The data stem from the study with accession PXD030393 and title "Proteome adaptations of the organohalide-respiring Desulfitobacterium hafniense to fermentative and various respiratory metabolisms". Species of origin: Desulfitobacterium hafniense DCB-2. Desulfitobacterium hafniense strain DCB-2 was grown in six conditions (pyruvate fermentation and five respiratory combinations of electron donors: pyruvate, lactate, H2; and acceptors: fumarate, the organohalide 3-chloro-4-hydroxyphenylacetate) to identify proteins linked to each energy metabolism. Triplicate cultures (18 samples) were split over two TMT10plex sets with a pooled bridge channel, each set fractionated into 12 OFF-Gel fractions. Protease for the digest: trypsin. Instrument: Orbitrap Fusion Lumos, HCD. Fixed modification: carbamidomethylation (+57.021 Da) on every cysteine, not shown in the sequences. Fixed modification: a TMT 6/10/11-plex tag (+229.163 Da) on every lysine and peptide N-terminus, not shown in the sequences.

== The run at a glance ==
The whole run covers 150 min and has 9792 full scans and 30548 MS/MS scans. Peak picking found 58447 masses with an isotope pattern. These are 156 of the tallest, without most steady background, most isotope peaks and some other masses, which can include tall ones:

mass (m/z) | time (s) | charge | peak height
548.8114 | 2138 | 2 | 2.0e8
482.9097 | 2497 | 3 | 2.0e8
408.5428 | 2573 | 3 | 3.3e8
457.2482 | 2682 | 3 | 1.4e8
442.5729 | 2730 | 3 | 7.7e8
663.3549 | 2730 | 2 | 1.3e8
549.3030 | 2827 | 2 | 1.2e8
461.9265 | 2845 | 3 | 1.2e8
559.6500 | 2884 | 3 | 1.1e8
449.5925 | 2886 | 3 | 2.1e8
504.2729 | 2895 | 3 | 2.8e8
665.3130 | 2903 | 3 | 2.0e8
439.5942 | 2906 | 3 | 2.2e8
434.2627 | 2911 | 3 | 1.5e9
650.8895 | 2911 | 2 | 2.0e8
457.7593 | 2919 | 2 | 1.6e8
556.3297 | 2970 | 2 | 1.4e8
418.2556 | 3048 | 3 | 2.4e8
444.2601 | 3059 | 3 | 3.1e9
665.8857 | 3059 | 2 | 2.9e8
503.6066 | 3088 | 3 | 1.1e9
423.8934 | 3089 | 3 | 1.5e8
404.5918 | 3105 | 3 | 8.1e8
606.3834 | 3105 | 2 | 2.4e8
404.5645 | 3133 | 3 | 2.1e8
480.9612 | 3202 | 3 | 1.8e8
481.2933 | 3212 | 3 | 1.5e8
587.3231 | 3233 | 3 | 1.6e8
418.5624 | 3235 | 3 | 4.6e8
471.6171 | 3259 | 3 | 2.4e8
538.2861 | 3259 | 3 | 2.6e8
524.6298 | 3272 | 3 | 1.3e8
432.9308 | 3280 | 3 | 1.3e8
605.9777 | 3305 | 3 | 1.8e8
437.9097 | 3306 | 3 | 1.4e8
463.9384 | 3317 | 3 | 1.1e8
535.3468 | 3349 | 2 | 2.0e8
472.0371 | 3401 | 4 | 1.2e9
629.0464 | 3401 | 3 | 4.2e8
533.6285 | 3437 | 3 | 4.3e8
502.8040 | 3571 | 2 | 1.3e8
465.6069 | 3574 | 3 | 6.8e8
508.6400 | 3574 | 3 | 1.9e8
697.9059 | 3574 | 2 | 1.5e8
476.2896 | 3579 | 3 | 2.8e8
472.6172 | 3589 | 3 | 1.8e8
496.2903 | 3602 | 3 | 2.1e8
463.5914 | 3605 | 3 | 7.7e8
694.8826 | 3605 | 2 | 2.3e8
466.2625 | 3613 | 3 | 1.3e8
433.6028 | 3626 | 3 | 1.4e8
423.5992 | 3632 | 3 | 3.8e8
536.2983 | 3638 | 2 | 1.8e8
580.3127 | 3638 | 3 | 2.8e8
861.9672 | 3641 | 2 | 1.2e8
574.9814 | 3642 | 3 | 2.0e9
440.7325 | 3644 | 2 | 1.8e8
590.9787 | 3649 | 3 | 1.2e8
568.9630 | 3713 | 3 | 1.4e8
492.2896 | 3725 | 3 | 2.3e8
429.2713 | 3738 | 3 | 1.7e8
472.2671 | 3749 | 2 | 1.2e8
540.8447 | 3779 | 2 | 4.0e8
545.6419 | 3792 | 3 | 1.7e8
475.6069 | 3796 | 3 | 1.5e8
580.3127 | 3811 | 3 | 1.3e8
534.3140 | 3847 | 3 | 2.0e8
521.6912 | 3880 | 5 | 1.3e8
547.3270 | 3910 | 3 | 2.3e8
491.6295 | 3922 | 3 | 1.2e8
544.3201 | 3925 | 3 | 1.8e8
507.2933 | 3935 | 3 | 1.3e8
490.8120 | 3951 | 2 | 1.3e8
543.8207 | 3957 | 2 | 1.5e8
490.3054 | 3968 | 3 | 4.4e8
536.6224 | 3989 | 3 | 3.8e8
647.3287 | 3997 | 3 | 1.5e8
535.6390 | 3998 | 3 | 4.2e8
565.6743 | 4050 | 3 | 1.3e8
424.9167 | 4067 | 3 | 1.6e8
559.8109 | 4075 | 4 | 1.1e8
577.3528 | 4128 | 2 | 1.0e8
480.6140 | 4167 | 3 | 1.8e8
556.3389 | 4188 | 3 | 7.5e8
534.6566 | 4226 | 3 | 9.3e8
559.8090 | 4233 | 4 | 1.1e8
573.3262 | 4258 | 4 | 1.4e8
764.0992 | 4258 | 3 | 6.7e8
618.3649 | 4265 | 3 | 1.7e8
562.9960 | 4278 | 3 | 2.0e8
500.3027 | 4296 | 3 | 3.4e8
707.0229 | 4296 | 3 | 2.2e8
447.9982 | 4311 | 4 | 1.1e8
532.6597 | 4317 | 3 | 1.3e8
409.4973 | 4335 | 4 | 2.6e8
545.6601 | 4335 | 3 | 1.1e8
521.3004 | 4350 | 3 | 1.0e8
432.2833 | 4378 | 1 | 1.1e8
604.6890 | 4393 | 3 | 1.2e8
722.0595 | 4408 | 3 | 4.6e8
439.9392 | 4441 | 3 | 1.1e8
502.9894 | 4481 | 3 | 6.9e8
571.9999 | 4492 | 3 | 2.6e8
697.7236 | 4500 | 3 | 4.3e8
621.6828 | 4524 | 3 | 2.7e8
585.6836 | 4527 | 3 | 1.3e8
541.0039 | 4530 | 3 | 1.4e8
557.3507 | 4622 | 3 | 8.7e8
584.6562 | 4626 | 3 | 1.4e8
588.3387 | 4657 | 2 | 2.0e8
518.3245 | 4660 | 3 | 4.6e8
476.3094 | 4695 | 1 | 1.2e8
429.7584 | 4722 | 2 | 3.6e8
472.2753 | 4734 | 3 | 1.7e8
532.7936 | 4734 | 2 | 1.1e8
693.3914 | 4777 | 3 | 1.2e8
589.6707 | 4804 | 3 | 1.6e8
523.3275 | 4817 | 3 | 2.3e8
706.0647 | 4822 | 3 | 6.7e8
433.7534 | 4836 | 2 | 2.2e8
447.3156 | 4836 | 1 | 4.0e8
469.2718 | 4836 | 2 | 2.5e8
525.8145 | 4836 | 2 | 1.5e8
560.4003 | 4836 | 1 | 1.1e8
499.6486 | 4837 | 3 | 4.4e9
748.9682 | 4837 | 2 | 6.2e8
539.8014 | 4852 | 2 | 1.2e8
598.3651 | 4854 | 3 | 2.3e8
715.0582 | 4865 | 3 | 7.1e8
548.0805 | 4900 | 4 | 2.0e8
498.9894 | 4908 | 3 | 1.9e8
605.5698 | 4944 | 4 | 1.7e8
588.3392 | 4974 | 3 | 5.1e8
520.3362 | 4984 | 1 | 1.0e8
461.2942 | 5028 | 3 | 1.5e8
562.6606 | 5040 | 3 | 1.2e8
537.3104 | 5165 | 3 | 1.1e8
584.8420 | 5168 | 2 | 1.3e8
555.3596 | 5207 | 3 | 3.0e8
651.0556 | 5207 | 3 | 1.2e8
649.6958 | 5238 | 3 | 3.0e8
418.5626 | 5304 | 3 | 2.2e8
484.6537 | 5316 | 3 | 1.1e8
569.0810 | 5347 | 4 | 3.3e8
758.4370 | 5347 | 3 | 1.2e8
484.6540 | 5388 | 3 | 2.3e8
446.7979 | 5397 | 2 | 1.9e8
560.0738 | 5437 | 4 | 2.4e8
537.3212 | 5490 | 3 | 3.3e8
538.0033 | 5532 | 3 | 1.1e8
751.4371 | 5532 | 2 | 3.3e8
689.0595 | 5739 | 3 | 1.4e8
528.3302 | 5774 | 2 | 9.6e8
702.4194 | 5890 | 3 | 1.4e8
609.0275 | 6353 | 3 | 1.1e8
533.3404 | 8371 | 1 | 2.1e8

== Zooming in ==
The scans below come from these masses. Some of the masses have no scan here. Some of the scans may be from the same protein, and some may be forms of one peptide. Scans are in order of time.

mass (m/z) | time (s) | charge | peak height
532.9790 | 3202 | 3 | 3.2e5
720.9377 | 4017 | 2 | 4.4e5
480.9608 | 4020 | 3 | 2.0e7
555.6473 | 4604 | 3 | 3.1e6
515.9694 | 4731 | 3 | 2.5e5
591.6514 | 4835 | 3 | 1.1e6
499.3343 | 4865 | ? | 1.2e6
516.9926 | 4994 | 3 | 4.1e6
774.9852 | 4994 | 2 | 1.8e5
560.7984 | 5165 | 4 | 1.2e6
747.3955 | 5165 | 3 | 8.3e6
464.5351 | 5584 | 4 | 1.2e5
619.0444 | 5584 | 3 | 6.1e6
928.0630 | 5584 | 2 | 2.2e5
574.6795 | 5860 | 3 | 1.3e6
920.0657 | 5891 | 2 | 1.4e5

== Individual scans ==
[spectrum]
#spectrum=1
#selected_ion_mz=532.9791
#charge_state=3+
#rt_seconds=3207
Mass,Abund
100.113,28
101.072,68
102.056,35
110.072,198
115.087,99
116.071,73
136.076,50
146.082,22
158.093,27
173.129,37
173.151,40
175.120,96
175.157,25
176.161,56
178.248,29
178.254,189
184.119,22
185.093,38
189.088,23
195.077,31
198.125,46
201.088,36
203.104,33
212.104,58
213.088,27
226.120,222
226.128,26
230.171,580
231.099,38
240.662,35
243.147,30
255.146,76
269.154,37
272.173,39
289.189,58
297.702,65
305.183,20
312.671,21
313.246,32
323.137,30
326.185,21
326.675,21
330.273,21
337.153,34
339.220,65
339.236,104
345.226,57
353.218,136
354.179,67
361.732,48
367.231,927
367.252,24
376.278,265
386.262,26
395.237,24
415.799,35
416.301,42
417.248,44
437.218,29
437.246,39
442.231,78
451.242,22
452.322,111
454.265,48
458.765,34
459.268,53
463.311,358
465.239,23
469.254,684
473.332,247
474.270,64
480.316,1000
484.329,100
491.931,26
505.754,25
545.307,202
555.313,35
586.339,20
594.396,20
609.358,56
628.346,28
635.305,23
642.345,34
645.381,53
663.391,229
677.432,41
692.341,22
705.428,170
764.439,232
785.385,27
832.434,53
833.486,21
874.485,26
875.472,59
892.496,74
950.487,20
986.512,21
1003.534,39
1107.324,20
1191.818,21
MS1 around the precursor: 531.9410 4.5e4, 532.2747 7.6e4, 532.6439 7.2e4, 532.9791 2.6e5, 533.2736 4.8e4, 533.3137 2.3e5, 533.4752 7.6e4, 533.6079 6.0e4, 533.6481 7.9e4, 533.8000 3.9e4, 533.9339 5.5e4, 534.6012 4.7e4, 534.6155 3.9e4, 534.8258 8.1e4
Sequence: HIPQQTEASK
Reliability: 99%
From: EamA domain-containing protein (Dhaf_2764, B8FX70)
Fragment matches:
376.278,y1
463.311,y2
663.391,y4
764.439,y5
892.496,y6
367.231,b1
184.119,b1^2+
480.316,b2
240.662,b2^2+
289.189,b3^2+
705.428,b4
353.218,b4^2+
833.486,b5
417.248,b5^2+
645.381,y4-H2O
874.485,y6-H2O
875.472,y6-NH3
1003.534,y7-NH3
458.765,b6-H2O^2+
339.236,a1
452.322,a2
677.432,a4
198.125,internal-PQ-CO
201.088,internal-EA
203.104,internal-TE-CO
213.088,internal-TE-H2O
226.120,internal-PQ
231.099,internal-TE
354.179,internal-PQQ
101.072,immonium Q
102.056,immonium E
110.072,immonium H
230.171,whole tag

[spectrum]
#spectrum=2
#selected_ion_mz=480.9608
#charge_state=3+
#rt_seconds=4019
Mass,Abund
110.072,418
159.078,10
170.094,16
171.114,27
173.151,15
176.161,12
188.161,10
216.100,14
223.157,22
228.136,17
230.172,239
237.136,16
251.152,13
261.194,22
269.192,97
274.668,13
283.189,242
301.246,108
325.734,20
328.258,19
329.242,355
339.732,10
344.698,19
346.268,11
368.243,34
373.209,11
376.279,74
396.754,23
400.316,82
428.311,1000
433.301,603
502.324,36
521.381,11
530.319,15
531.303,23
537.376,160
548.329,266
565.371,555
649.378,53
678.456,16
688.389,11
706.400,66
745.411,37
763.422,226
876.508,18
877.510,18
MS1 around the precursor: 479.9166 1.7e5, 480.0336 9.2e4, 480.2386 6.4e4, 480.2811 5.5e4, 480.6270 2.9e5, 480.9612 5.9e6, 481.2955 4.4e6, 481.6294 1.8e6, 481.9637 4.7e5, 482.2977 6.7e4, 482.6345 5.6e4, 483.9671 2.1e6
Sequence: VVHIGGTN(+0.98)GK
Reliability: 99%
From: tetrahydrofolate synthase (Dhaf_4360, B8FVG3)
Fragment matches:
376.279,y1
433.301,y2
548.329,y3
274.668,y3^2+
649.378,y4
706.400,y5
763.422,y6
876.508,y7
329.242,b1
428.311,b2
565.371,b3
283.189,b3^2+
678.456,b4
339.732,b4^2+
368.243,b5^2+
396.754,b6^2+
530.319,y3-H2O
531.303,y3-NH3
688.389,y5-H2O
344.698,y5-H2O^2+
745.411,y6-H2O
373.209,y6-H2O^2+
301.246,a1
400.316,a2
537.376,a3
159.078,internal-GT
171.114,internal-IG
216.100,internal-GGT
223.157,internal-HI-CO
228.136,internal-IGG
237.136,internal-VH
251.152,internal-HI
110.072,immonium H
230.172,whole tag
877.510,y7 iso1

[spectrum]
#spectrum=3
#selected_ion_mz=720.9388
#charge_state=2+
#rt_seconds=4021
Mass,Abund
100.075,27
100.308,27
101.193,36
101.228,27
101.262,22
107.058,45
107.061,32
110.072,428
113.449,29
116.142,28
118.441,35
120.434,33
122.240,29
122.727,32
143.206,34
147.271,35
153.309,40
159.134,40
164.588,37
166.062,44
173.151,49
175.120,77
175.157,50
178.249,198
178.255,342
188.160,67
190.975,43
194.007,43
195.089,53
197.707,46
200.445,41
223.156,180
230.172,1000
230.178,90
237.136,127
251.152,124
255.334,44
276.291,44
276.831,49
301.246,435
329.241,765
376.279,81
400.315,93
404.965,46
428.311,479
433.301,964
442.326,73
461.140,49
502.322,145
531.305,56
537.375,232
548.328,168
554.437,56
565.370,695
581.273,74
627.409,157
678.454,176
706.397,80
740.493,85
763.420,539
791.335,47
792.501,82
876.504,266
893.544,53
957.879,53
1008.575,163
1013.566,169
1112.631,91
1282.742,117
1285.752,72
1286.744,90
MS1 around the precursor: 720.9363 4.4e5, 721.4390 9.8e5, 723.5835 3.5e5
Same neutral mass as scan 2, at another charge and at about the same time. Recurring here: that scan's b3, b4, y1, y2, y3, y5, y6 and y7.
Sequence: VVHIGGTN(+0.98)GK
Reliability: 99%
From: tetrahydrofolate synthase (Dhaf_4360, B8FVG3)
Fragment matches:
376.279,y1
433.301,y2
548.328,y3
706.397,y5
763.420,y6
876.504,y7
1013.566,y8
1112.631,y9
329.241,b1
428.311,b2
565.370,b3
678.454,b4
792.501,b6
893.544,b7
1008.575,b8
531.305,y3-NH3
301.246,a1
400.315,a2
537.375,a3
223.156,internal-HI-CO
237.136,internal-VH
251.152,internal-HI
110.072,immonium H
230.172,whole tag

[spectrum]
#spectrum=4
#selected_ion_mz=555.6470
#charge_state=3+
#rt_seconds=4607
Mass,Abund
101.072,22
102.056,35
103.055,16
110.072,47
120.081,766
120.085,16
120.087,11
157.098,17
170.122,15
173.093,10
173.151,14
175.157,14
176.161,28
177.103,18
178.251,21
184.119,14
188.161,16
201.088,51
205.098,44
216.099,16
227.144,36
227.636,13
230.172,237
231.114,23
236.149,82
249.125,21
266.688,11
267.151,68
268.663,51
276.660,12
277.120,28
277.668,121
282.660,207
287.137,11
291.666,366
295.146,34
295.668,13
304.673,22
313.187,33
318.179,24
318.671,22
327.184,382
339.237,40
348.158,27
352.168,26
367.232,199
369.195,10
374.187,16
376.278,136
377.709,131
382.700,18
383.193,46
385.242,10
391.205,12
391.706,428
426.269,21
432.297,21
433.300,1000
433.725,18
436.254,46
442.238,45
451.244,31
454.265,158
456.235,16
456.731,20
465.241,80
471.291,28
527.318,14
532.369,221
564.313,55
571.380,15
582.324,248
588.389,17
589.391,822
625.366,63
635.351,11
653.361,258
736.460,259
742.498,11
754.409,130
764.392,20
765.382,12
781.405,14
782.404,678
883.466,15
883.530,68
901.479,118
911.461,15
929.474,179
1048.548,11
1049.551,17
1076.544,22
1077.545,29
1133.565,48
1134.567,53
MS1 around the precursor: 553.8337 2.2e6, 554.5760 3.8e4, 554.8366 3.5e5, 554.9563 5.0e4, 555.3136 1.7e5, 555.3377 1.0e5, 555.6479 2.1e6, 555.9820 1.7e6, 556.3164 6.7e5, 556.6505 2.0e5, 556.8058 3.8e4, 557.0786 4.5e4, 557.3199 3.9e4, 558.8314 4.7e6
Sequence: HSQAEFFGVGK
Reliability: 99%
From: Permease (Dhaf_0047, B8FY11)
Fragment matches:
376.278,y1
433.300,y2
532.369,y3
266.688,y3^2+
589.391,y4
736.460,y5
883.530,y6
367.232,b1
184.119,b1^2+
454.265,b2
227.636,b2^2+
582.324,b3
291.666,b3^2+
653.361,b4
327.184,b4^2+
782.404,b5
391.706,b5^2+
929.474,b6
465.241,b6^2+
1076.544,b7
1133.565,b8
571.380,y4-H2O
436.254,b2-H2O
564.313,b3-H2O
282.660,b3-H2O^2+
635.351,b4-H2O
318.179,b4-H2O^2+
318.671,b4-NH3^2+
764.392,b5-H2O
765.382,b5-NH3
382.700,b5-H2O^2+
383.193,b5-NH3^2+
911.461,b6-H2O
456.235,b6-H2O^2+
456.731,b6-NH3^2+
339.237,a1
426.269,a2
625.366,a4
754.409,a5
901.479,a6
1048.548,a7
157.098,internal-GV
173.093,internal-AE-CO
177.103,internal-FG-CO
201.088,internal-AE
205.098,internal-FG
216.099,internal-SQ
249.125,internal-EF-CO
267.151,internal-FF-CO
277.120,internal-EF
287.137,internal-SQA
295.146,internal-FF
348.158,internal-AEF
352.168,internal-FFG
101.072,immonium Q
102.056,immonium E
110.072,immonium H
120.081,immonium F
230.172,whole tag
1077.545,b7 iso1
1134.567,b8 iso1

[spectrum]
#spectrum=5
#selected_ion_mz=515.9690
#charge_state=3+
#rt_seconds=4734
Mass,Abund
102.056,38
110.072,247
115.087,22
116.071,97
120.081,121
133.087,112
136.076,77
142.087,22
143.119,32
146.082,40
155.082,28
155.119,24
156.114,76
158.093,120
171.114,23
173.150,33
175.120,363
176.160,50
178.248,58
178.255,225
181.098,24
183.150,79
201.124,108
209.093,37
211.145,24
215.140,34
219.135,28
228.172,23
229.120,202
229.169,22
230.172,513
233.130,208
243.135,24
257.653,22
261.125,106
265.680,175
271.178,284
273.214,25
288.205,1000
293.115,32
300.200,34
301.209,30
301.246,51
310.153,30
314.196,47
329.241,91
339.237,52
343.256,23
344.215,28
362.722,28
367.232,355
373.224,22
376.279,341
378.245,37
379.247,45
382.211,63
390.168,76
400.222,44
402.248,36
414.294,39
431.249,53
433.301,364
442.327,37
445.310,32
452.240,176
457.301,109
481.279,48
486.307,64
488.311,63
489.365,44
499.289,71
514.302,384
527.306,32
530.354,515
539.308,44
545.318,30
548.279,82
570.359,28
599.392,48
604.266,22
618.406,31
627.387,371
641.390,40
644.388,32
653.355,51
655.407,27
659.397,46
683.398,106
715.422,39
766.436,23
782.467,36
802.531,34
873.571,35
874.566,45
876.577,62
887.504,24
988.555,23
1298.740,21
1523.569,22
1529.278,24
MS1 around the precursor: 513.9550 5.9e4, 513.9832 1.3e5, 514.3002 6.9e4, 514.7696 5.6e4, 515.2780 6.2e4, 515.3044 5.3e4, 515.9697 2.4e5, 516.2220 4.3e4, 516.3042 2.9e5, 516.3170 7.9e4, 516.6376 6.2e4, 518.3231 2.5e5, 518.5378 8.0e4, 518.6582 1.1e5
Sequence: HFLPYEPGK
Reliability: 99%
From: Heat-inducible transcription repressor HrcA (hrcA, B8FUN6)
Fragment matches:
376.279,y1
433.301,y2
530.354,y3
265.680,y3^2+
659.397,y4
367.232,b1
514.302,b2
257.653,b2^2+
627.387,b3
314.196,b3^2+
362.722,b4^2+
887.504,b5
641.390,y4-H2O
339.237,a1
486.307,a2
599.392,a3
390.168,internal-PYE
102.056,immonium E
110.072,immonium H
120.081,immonium F
136.076,immonium Y
230.172,whole tag

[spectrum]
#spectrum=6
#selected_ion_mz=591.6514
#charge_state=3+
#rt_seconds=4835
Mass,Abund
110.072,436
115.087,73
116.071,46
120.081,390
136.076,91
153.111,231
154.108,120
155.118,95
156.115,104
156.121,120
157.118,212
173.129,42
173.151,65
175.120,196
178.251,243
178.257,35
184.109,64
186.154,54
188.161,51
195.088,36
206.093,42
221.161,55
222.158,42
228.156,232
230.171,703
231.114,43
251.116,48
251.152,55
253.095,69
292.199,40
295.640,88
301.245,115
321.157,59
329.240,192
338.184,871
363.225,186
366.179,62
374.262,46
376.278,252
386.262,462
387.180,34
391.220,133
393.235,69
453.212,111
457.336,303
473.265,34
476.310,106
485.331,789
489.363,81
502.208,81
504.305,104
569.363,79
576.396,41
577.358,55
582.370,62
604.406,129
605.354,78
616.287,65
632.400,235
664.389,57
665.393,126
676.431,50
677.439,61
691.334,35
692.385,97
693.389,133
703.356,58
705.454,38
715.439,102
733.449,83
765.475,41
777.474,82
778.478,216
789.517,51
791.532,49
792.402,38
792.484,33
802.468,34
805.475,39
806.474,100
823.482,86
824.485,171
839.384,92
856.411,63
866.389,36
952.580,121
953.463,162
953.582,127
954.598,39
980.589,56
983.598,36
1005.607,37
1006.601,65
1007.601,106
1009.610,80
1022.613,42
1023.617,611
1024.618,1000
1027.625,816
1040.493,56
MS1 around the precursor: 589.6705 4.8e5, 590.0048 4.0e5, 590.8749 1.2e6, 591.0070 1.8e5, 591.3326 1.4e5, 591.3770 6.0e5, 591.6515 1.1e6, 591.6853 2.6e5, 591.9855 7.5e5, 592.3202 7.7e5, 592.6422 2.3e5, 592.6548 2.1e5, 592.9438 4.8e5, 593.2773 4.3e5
Sequence: VGVFTSPH(+15.99)LHDYR
Reliability: 75%
From: tetrahydrofolate synthase (Dhaf_4360, B8FVG3), if the peptide is right
Fragment matches:
175.120,y1
338.184,y2
453.212,y3
295.640,y4^2+
703.356,y5
856.411,y6
953.463,y7
1040.493,y8
329.240,b1
386.262,b2
485.331,b3
632.400,b4
733.449,b5
321.157,y2-NH3
839.384,y6-NH3
715.439,b5-H2O
802.468,b6-H2O
301.245,a1
457.336,a3
604.406,a4
705.454,a5
366.179,internal-LHD
616.287,internal-PH(+15.99)LHD
110.072,immonium H
120.081,immonium F
136.076,immonium Y
230.171,whole tag

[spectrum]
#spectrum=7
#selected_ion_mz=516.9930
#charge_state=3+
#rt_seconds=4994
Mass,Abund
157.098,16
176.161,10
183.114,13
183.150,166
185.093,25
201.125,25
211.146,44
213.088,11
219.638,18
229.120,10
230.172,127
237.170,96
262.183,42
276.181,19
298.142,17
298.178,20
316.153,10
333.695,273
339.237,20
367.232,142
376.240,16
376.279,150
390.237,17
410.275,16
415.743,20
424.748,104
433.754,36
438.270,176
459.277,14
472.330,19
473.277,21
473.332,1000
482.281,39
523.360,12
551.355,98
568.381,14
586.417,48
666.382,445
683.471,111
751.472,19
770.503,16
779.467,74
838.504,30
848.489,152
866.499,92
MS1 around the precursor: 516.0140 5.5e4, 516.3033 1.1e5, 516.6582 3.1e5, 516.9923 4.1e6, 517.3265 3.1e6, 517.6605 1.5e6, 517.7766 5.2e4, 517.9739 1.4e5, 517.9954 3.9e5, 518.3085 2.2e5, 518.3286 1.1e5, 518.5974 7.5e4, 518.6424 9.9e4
Sequence: HALDLSPLPK
Reliability: 99%
From: Glycosyl transferase group 1 (Dhaf_4759, B8FZ02)
Fragment matches:
376.279,y1
473.332,y2
237.170,y2^2+
586.417,y3
683.471,y4
770.503,y5
367.232,b1
438.270,b2
219.638,b2^2+
551.355,b3
276.181,b3^2+
666.382,b4
333.695,b4^2+
779.467,b5
390.237,b5^2+
866.499,b6
433.754,b6^2+
482.281,b7^2+
848.489,b6-H2O
424.748,b6-H2O^2+
473.277,b7-H2O^2+
339.237,a1
410.275,a2
523.360,a3
751.472,a5
838.504,a6
157.098,internal-SP-CO
183.114,internal-LS-H2O
183.150,internal-PL-CO
185.093,internal-SP
201.125,internal-LS
211.146,internal-PL
229.120,internal-LD
298.142,internal-DLS-H2O
298.178,internal-LSP
316.153,internal-DLS
230.172,whole tag

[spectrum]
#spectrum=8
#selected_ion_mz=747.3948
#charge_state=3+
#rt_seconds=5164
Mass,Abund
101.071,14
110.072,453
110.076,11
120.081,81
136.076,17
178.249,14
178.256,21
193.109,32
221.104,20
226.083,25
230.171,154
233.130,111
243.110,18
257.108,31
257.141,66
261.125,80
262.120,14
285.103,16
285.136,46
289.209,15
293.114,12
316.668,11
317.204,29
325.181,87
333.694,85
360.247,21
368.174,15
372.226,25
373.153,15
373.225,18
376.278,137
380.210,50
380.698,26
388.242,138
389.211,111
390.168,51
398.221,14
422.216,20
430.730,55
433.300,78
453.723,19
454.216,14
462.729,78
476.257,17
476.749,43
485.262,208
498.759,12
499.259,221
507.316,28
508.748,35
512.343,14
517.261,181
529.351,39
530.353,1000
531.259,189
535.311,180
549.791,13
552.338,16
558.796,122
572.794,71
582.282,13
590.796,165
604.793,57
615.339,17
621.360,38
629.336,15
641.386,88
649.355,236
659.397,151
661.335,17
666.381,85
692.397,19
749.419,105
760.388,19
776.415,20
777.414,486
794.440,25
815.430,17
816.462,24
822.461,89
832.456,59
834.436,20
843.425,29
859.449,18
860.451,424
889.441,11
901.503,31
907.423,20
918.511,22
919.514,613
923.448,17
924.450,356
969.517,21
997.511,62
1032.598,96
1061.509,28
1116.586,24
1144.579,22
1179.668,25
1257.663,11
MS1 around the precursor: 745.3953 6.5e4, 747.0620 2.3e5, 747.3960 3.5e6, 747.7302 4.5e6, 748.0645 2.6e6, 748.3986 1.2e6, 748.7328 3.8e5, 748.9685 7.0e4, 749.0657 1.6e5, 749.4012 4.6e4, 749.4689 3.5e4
Compared with scan 5, the neutral mass is about 694.28 Da heavier. The peaks in common include scan 5's y1, y2, y3 and y4. Shifted by that mass, divided by the ion's charge: that scan's b1 to 1061.509 (b7 here), b2^2+ to 604.793 (b8^2+ here), b3^2+ to 661.335 (b9^2+ here).
Sequence: SAFNQM(+15.99)HFLPYEPGK
Reliability: 99%
From: Heat-inducible transcription repressor HrcA (hrcA, B8FUN6)
Fragment matches:
376.278,y1
433.300,y2
530.353,y3
659.397,y4
822.461,y5
919.514,y6
1032.598,y7
1179.668,y8
317.204,b1
388.242,b2
535.311,b3
649.355,b4
777.414,b5
924.450,b6
1061.509,b7
531.259,b7^2+
604.793,b8^2+
661.335,b9^2+
512.343,y3-H2O
641.386,y4-H2O
901.503,y6-H2O
760.388,b5-NH3
860.451,b6-CH4SO
907.423,b6-NH3
997.511,b7-CH4SO
1144.579,b8-CH4SO
1257.663,b9-CH4SO
289.209,a1
360.247,a2
507.316,a3
621.360,a4
749.419,a5
233.130,internal-PY-CO
243.110,internal-NQ
257.108,internal-M(+15.99)H-CO
257.141,internal-HF-CO
261.125,internal-PY
262.120,internal-FN
285.103,internal-M(+15.99)H
285.136,internal-HF
293.114,internal-YE
390.168,internal-PYE
398.221,internal-HFL
101.071,immonium Q
110.072,immonium H
120.081,immonium F
136.076,immonium Y
230.171,whole tag

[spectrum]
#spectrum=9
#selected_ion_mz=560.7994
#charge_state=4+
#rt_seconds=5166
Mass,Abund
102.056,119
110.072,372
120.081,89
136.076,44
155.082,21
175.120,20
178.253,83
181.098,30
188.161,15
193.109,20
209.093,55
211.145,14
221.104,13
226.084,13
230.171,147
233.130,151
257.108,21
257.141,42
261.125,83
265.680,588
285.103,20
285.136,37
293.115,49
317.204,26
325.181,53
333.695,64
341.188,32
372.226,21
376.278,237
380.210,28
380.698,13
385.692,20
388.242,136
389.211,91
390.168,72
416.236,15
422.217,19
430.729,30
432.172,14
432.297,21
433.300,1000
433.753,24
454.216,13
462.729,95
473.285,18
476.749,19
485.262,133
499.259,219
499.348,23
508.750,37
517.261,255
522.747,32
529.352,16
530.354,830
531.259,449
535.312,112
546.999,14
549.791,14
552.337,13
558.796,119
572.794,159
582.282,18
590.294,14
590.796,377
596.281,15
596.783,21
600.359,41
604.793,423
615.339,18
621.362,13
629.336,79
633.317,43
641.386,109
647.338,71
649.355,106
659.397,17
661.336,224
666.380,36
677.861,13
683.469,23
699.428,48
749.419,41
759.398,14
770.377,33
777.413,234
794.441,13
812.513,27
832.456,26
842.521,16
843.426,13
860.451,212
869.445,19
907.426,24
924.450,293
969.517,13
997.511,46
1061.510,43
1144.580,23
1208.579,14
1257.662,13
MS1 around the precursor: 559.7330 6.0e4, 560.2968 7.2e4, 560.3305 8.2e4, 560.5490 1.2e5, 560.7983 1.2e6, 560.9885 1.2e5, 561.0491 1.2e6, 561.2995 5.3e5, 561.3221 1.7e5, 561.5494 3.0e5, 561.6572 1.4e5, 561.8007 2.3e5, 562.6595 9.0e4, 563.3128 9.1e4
Same neutral mass as scan 8, at another charge and at about the same time. The peaks in common include that scan's b7, b7^2+, b8^2+, b9^2+, y1, y2, y3 and y4.
Sequence: SAFNQM(+15.99)HFLPYEPGK
Reliability: 99%
From: Heat-inducible transcription repressor HrcA (hrcA, B8FUN6)
Fragment matches:
376.278,y1
433.300,y2
530.354,y3
265.680,y3^2+
659.397,y4
317.204,b1
388.242,b2
535.312,b3
649.355,b4
777.413,b5
924.450,b6
1061.510,b7
531.259,b7^2+
1208.579,b8
604.793,b8^2+
661.336,b9^2+
641.386,y4-H2O
759.398,b5-H2O
860.451,b6-CH4SO
907.426,b6-NH3
997.511,b7-CH4SO
522.747,b7-NH3^2+
1144.580,b8-CH4SO
596.281,b8-NH3^2+
1257.662,b9-CH4SO
621.362,a4
749.419,a5
155.082,internal-PG
211.145,internal-LP
233.130,internal-PY-CO
257.108,internal-M(+15.99)H-CO
257.141,internal-HF-CO
261.125,internal-PY
285.103,internal-M(+15.99)H
285.136,internal-HF
293.115,internal-YE
390.168,internal-PYE
432.172,internal-M(+15.99)HF
102.056,immonium E
110.072,immonium H
120.081,immonium F
136.076,immonium Y
230.171,whole tag
596.783,b8-NH3^2+ iso1

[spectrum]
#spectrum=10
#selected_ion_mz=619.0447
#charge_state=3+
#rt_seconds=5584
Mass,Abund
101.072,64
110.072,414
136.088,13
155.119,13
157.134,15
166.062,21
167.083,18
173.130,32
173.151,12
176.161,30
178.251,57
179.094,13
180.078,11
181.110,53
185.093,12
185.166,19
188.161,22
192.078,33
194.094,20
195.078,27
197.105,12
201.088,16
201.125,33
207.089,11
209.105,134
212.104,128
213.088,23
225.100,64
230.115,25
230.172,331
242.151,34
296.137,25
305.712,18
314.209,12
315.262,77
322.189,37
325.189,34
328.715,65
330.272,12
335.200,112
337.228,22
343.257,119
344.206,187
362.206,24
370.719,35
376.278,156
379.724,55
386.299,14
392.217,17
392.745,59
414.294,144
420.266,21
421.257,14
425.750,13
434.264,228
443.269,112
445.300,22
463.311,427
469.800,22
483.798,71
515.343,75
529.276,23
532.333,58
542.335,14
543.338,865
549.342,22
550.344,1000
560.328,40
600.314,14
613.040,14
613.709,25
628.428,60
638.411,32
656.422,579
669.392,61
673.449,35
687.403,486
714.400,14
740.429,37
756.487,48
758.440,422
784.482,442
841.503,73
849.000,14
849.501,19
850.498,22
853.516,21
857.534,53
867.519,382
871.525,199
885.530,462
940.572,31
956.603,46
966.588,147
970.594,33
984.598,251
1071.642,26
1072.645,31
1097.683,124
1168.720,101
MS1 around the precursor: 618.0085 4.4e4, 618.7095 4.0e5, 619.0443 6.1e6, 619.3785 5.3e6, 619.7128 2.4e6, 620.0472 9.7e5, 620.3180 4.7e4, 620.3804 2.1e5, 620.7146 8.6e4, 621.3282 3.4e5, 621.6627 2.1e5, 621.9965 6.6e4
Sequence: IAEIQTVIAHSSK
Reliability: 99%
From: Heat-inducible transcription repressor HrcA (hrcA, B8FUN6)
Fragment matches:
376.278,y1
463.311,y2
550.344,y3
687.403,y4
344.206,y4^2+
758.440,y5
379.724,y5^2+
871.525,y6
970.594,y7
1071.642,y8
343.257,b1
414.294,b2
543.338,b3
656.422,b4
784.482,b5
885.530,b6
984.598,b7
1097.683,b8
1168.720,b9
740.429,b12^2+
445.300,y2-H2O
532.333,y3-H2O
669.392,y4-H2O
335.200,y4-H2O^2+
370.719,y5-H2O^2+
853.516,y6-H2O
638.411,b4-H2O
867.519,b6-H2O
966.588,b7-H2O
315.262,a1
386.299,a2
515.343,a3
628.428,a4
756.487,a5
857.534,a6
956.603,a7
613.040,precursor-H2O^3+
173.130,internal-TV-CO
181.110,internal-AH-CO
197.105,internal-HS-CO
201.088,internal-AE
201.125,internal-TV
207.089,internal-HS-H2O
209.105,internal-AH
212.104,internal-QT-H2O
225.100,internal-HS
230.115,internal-QT
242.151,internal-IQ
296.137,internal-AHS
314.209,internal-TVI
322.189,internal-IAH
421.257,internal-VIAH
101.072,immonium Q
110.072,immonium H
230.172,whole tag
1072.645,y8 iso1

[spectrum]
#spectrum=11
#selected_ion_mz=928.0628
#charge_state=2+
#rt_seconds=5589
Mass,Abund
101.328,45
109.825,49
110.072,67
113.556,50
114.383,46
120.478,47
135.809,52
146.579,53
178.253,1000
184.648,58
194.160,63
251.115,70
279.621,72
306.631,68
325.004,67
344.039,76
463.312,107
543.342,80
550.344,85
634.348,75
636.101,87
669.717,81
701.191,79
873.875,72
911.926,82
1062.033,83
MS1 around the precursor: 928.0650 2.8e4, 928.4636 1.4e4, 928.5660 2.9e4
The same neutral mass as scan 10, in a different charge state and at about the same time. The peaks in common include scan 10's b3, y2 and y3.
Sequence: IAEIQTVIAHSSK
Reliability: 90%
From: Heat-inducible transcription repressor HrcA (hrcA, B8FUN6)
Fragment matches:
463.312,y2
550.344,y3
543.342,b3
110.072,immonium H

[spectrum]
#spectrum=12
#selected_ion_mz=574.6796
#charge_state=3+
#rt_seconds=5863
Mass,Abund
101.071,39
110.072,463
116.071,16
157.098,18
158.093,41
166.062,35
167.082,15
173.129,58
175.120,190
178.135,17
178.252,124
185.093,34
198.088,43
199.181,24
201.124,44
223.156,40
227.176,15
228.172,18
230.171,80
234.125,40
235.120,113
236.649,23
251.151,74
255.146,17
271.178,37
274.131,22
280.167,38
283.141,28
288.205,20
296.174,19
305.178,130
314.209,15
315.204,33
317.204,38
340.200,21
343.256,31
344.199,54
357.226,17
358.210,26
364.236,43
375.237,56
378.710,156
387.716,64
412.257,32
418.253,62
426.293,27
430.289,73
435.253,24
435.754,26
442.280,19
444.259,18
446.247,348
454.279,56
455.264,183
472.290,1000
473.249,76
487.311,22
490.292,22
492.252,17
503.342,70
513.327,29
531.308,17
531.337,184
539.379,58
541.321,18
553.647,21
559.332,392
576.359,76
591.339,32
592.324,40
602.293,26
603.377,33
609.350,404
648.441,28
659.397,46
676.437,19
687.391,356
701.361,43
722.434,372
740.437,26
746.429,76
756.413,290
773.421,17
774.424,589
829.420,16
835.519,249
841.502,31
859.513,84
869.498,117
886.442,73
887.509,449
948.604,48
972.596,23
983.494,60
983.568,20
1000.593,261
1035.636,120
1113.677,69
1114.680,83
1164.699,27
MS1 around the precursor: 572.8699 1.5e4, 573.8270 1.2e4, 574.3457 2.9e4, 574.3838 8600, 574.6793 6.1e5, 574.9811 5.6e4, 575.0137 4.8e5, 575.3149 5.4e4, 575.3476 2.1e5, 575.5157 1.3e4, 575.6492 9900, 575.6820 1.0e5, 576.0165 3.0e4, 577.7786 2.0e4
Sequence: SELQSLLLHPSLR
Reliability: 99%
From: Permease (Dhaf_0047, B8FY11)
Fragment matches:
175.120,y1
288.205,y2
375.237,y3
472.290,y4
236.649,y4^2+
609.350,y5
305.178,y5^2+
722.434,y6
835.519,y7
948.604,y8
1035.636,y9
317.204,b1
446.247,b2
559.332,b3
687.391,b4
774.424,b5
887.509,b6
1000.593,b7
1113.677,b8
158.093,y1-NH3
271.178,y2-NH3
357.226,y3-H2O
358.210,y3-NH3
454.279,y4-H2O
455.264,y4-NH3
591.339,y5-H2O
592.324,y5-NH3
296.174,y5-H2O^2+
541.321,b3-H2O
756.413,b5-H2O
869.498,b6-H2O
983.568,b7-NH3
418.253,a2
531.337,a3
659.397,a4
746.429,a5
859.513,a6
972.596,a7
157.098,internal-PS-CO
167.082,internal-PS-H2O
173.129,internal-SL-CO
185.093,internal-PS
199.181,internal-LL-CO
201.124,internal-SL
223.156,internal-LH-CO
227.176,internal-LL
235.120,internal-HP
251.151,internal-LH
314.209,internal-SLL
364.236,internal-LLH
101.071,immonium Q
110.072,immonium H
230.171,whole tag
1114.680,b8 iso1

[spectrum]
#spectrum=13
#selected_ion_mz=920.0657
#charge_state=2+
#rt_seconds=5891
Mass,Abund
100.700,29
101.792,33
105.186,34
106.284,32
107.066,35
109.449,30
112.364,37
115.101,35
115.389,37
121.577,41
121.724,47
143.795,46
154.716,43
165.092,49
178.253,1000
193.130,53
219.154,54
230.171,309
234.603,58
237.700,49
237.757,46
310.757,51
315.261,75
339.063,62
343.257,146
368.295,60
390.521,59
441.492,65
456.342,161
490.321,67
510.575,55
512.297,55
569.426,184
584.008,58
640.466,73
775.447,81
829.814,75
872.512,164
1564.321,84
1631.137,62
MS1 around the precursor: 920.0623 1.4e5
Sequence: LLLAGGVNPGEVNK
Reliability: 99%
From: NMT1/THI5 like domain protein (Dhaf_2659, B8FW73)
Fragment matches:
490.321,y2
775.447,y5
872.512,y6
343.257,b1
456.342,b2
569.426,b3
640.466,b4
315.261,a1
230.171,whole tag

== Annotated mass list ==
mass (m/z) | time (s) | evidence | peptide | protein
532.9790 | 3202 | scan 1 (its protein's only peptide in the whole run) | HIPQQTEASK | EamA domain-containing protein (B8FX70) (rests on one peptide)
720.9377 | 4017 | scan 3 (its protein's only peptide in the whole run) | VVHIGGTN(+0.98)GK | tetrahydrofolate synthase (B8FVG3) (rests on one peptide)
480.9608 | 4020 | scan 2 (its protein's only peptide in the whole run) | VVHIGGTN(+0.98)GK | tetrahydrofolate synthase (B8FVG3) (rests on one peptide)
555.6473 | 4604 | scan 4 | HSQAEFFGVGK | Permease (B8FY11)
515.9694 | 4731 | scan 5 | HFLPYEPGK | hrcA
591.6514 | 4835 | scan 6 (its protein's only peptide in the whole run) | VGVFTSPH(+15.99)LHDYR (uncertain) | tetrahydrofolate synthase (B8FVG3), if the peptide is right (rests on one peptide)
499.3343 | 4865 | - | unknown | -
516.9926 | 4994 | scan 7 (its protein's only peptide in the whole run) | HALDLSPLPK | Glycosyl transferase group 1 (B8FZ02) (rests on one peptide)
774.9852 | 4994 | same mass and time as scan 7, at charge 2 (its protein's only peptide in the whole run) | HALDLSPLPK | Glycosyl transferase group 1 (B8FZ02) (rests on one peptide)
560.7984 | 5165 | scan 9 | SAFNQM(+15.99)HFLPYEPGK | hrcA
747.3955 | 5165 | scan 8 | SAFNQM(+15.99)HFLPYEPGK | hrcA
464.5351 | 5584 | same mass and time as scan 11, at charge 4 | IAEIQTVIAHSSK | hrcA
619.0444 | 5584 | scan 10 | IAEIQTVIAHSSK | hrcA
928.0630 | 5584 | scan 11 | IAEIQTVIAHSSK | hrcA
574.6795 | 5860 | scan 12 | SELQSLLLHPSLR | Permease (B8FY11)
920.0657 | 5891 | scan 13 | LLLAGGVNPGEVNK | NMT1/THI5 like domain protein (B8FW73)

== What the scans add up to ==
- Scans 4 and 12: 2 peptides of Permease (Dhaf_0047, B8FY11). These scans cover residues 97-109 and 397-407 of its 524 residues.
- Scans 5, 8, 9, 10 and 11: 3 peptides of Heat-inducible transcription repressor HrcA (hrcA, B8FUN6). These scans cover residues 101-113 and 133-147 of its 345 residues.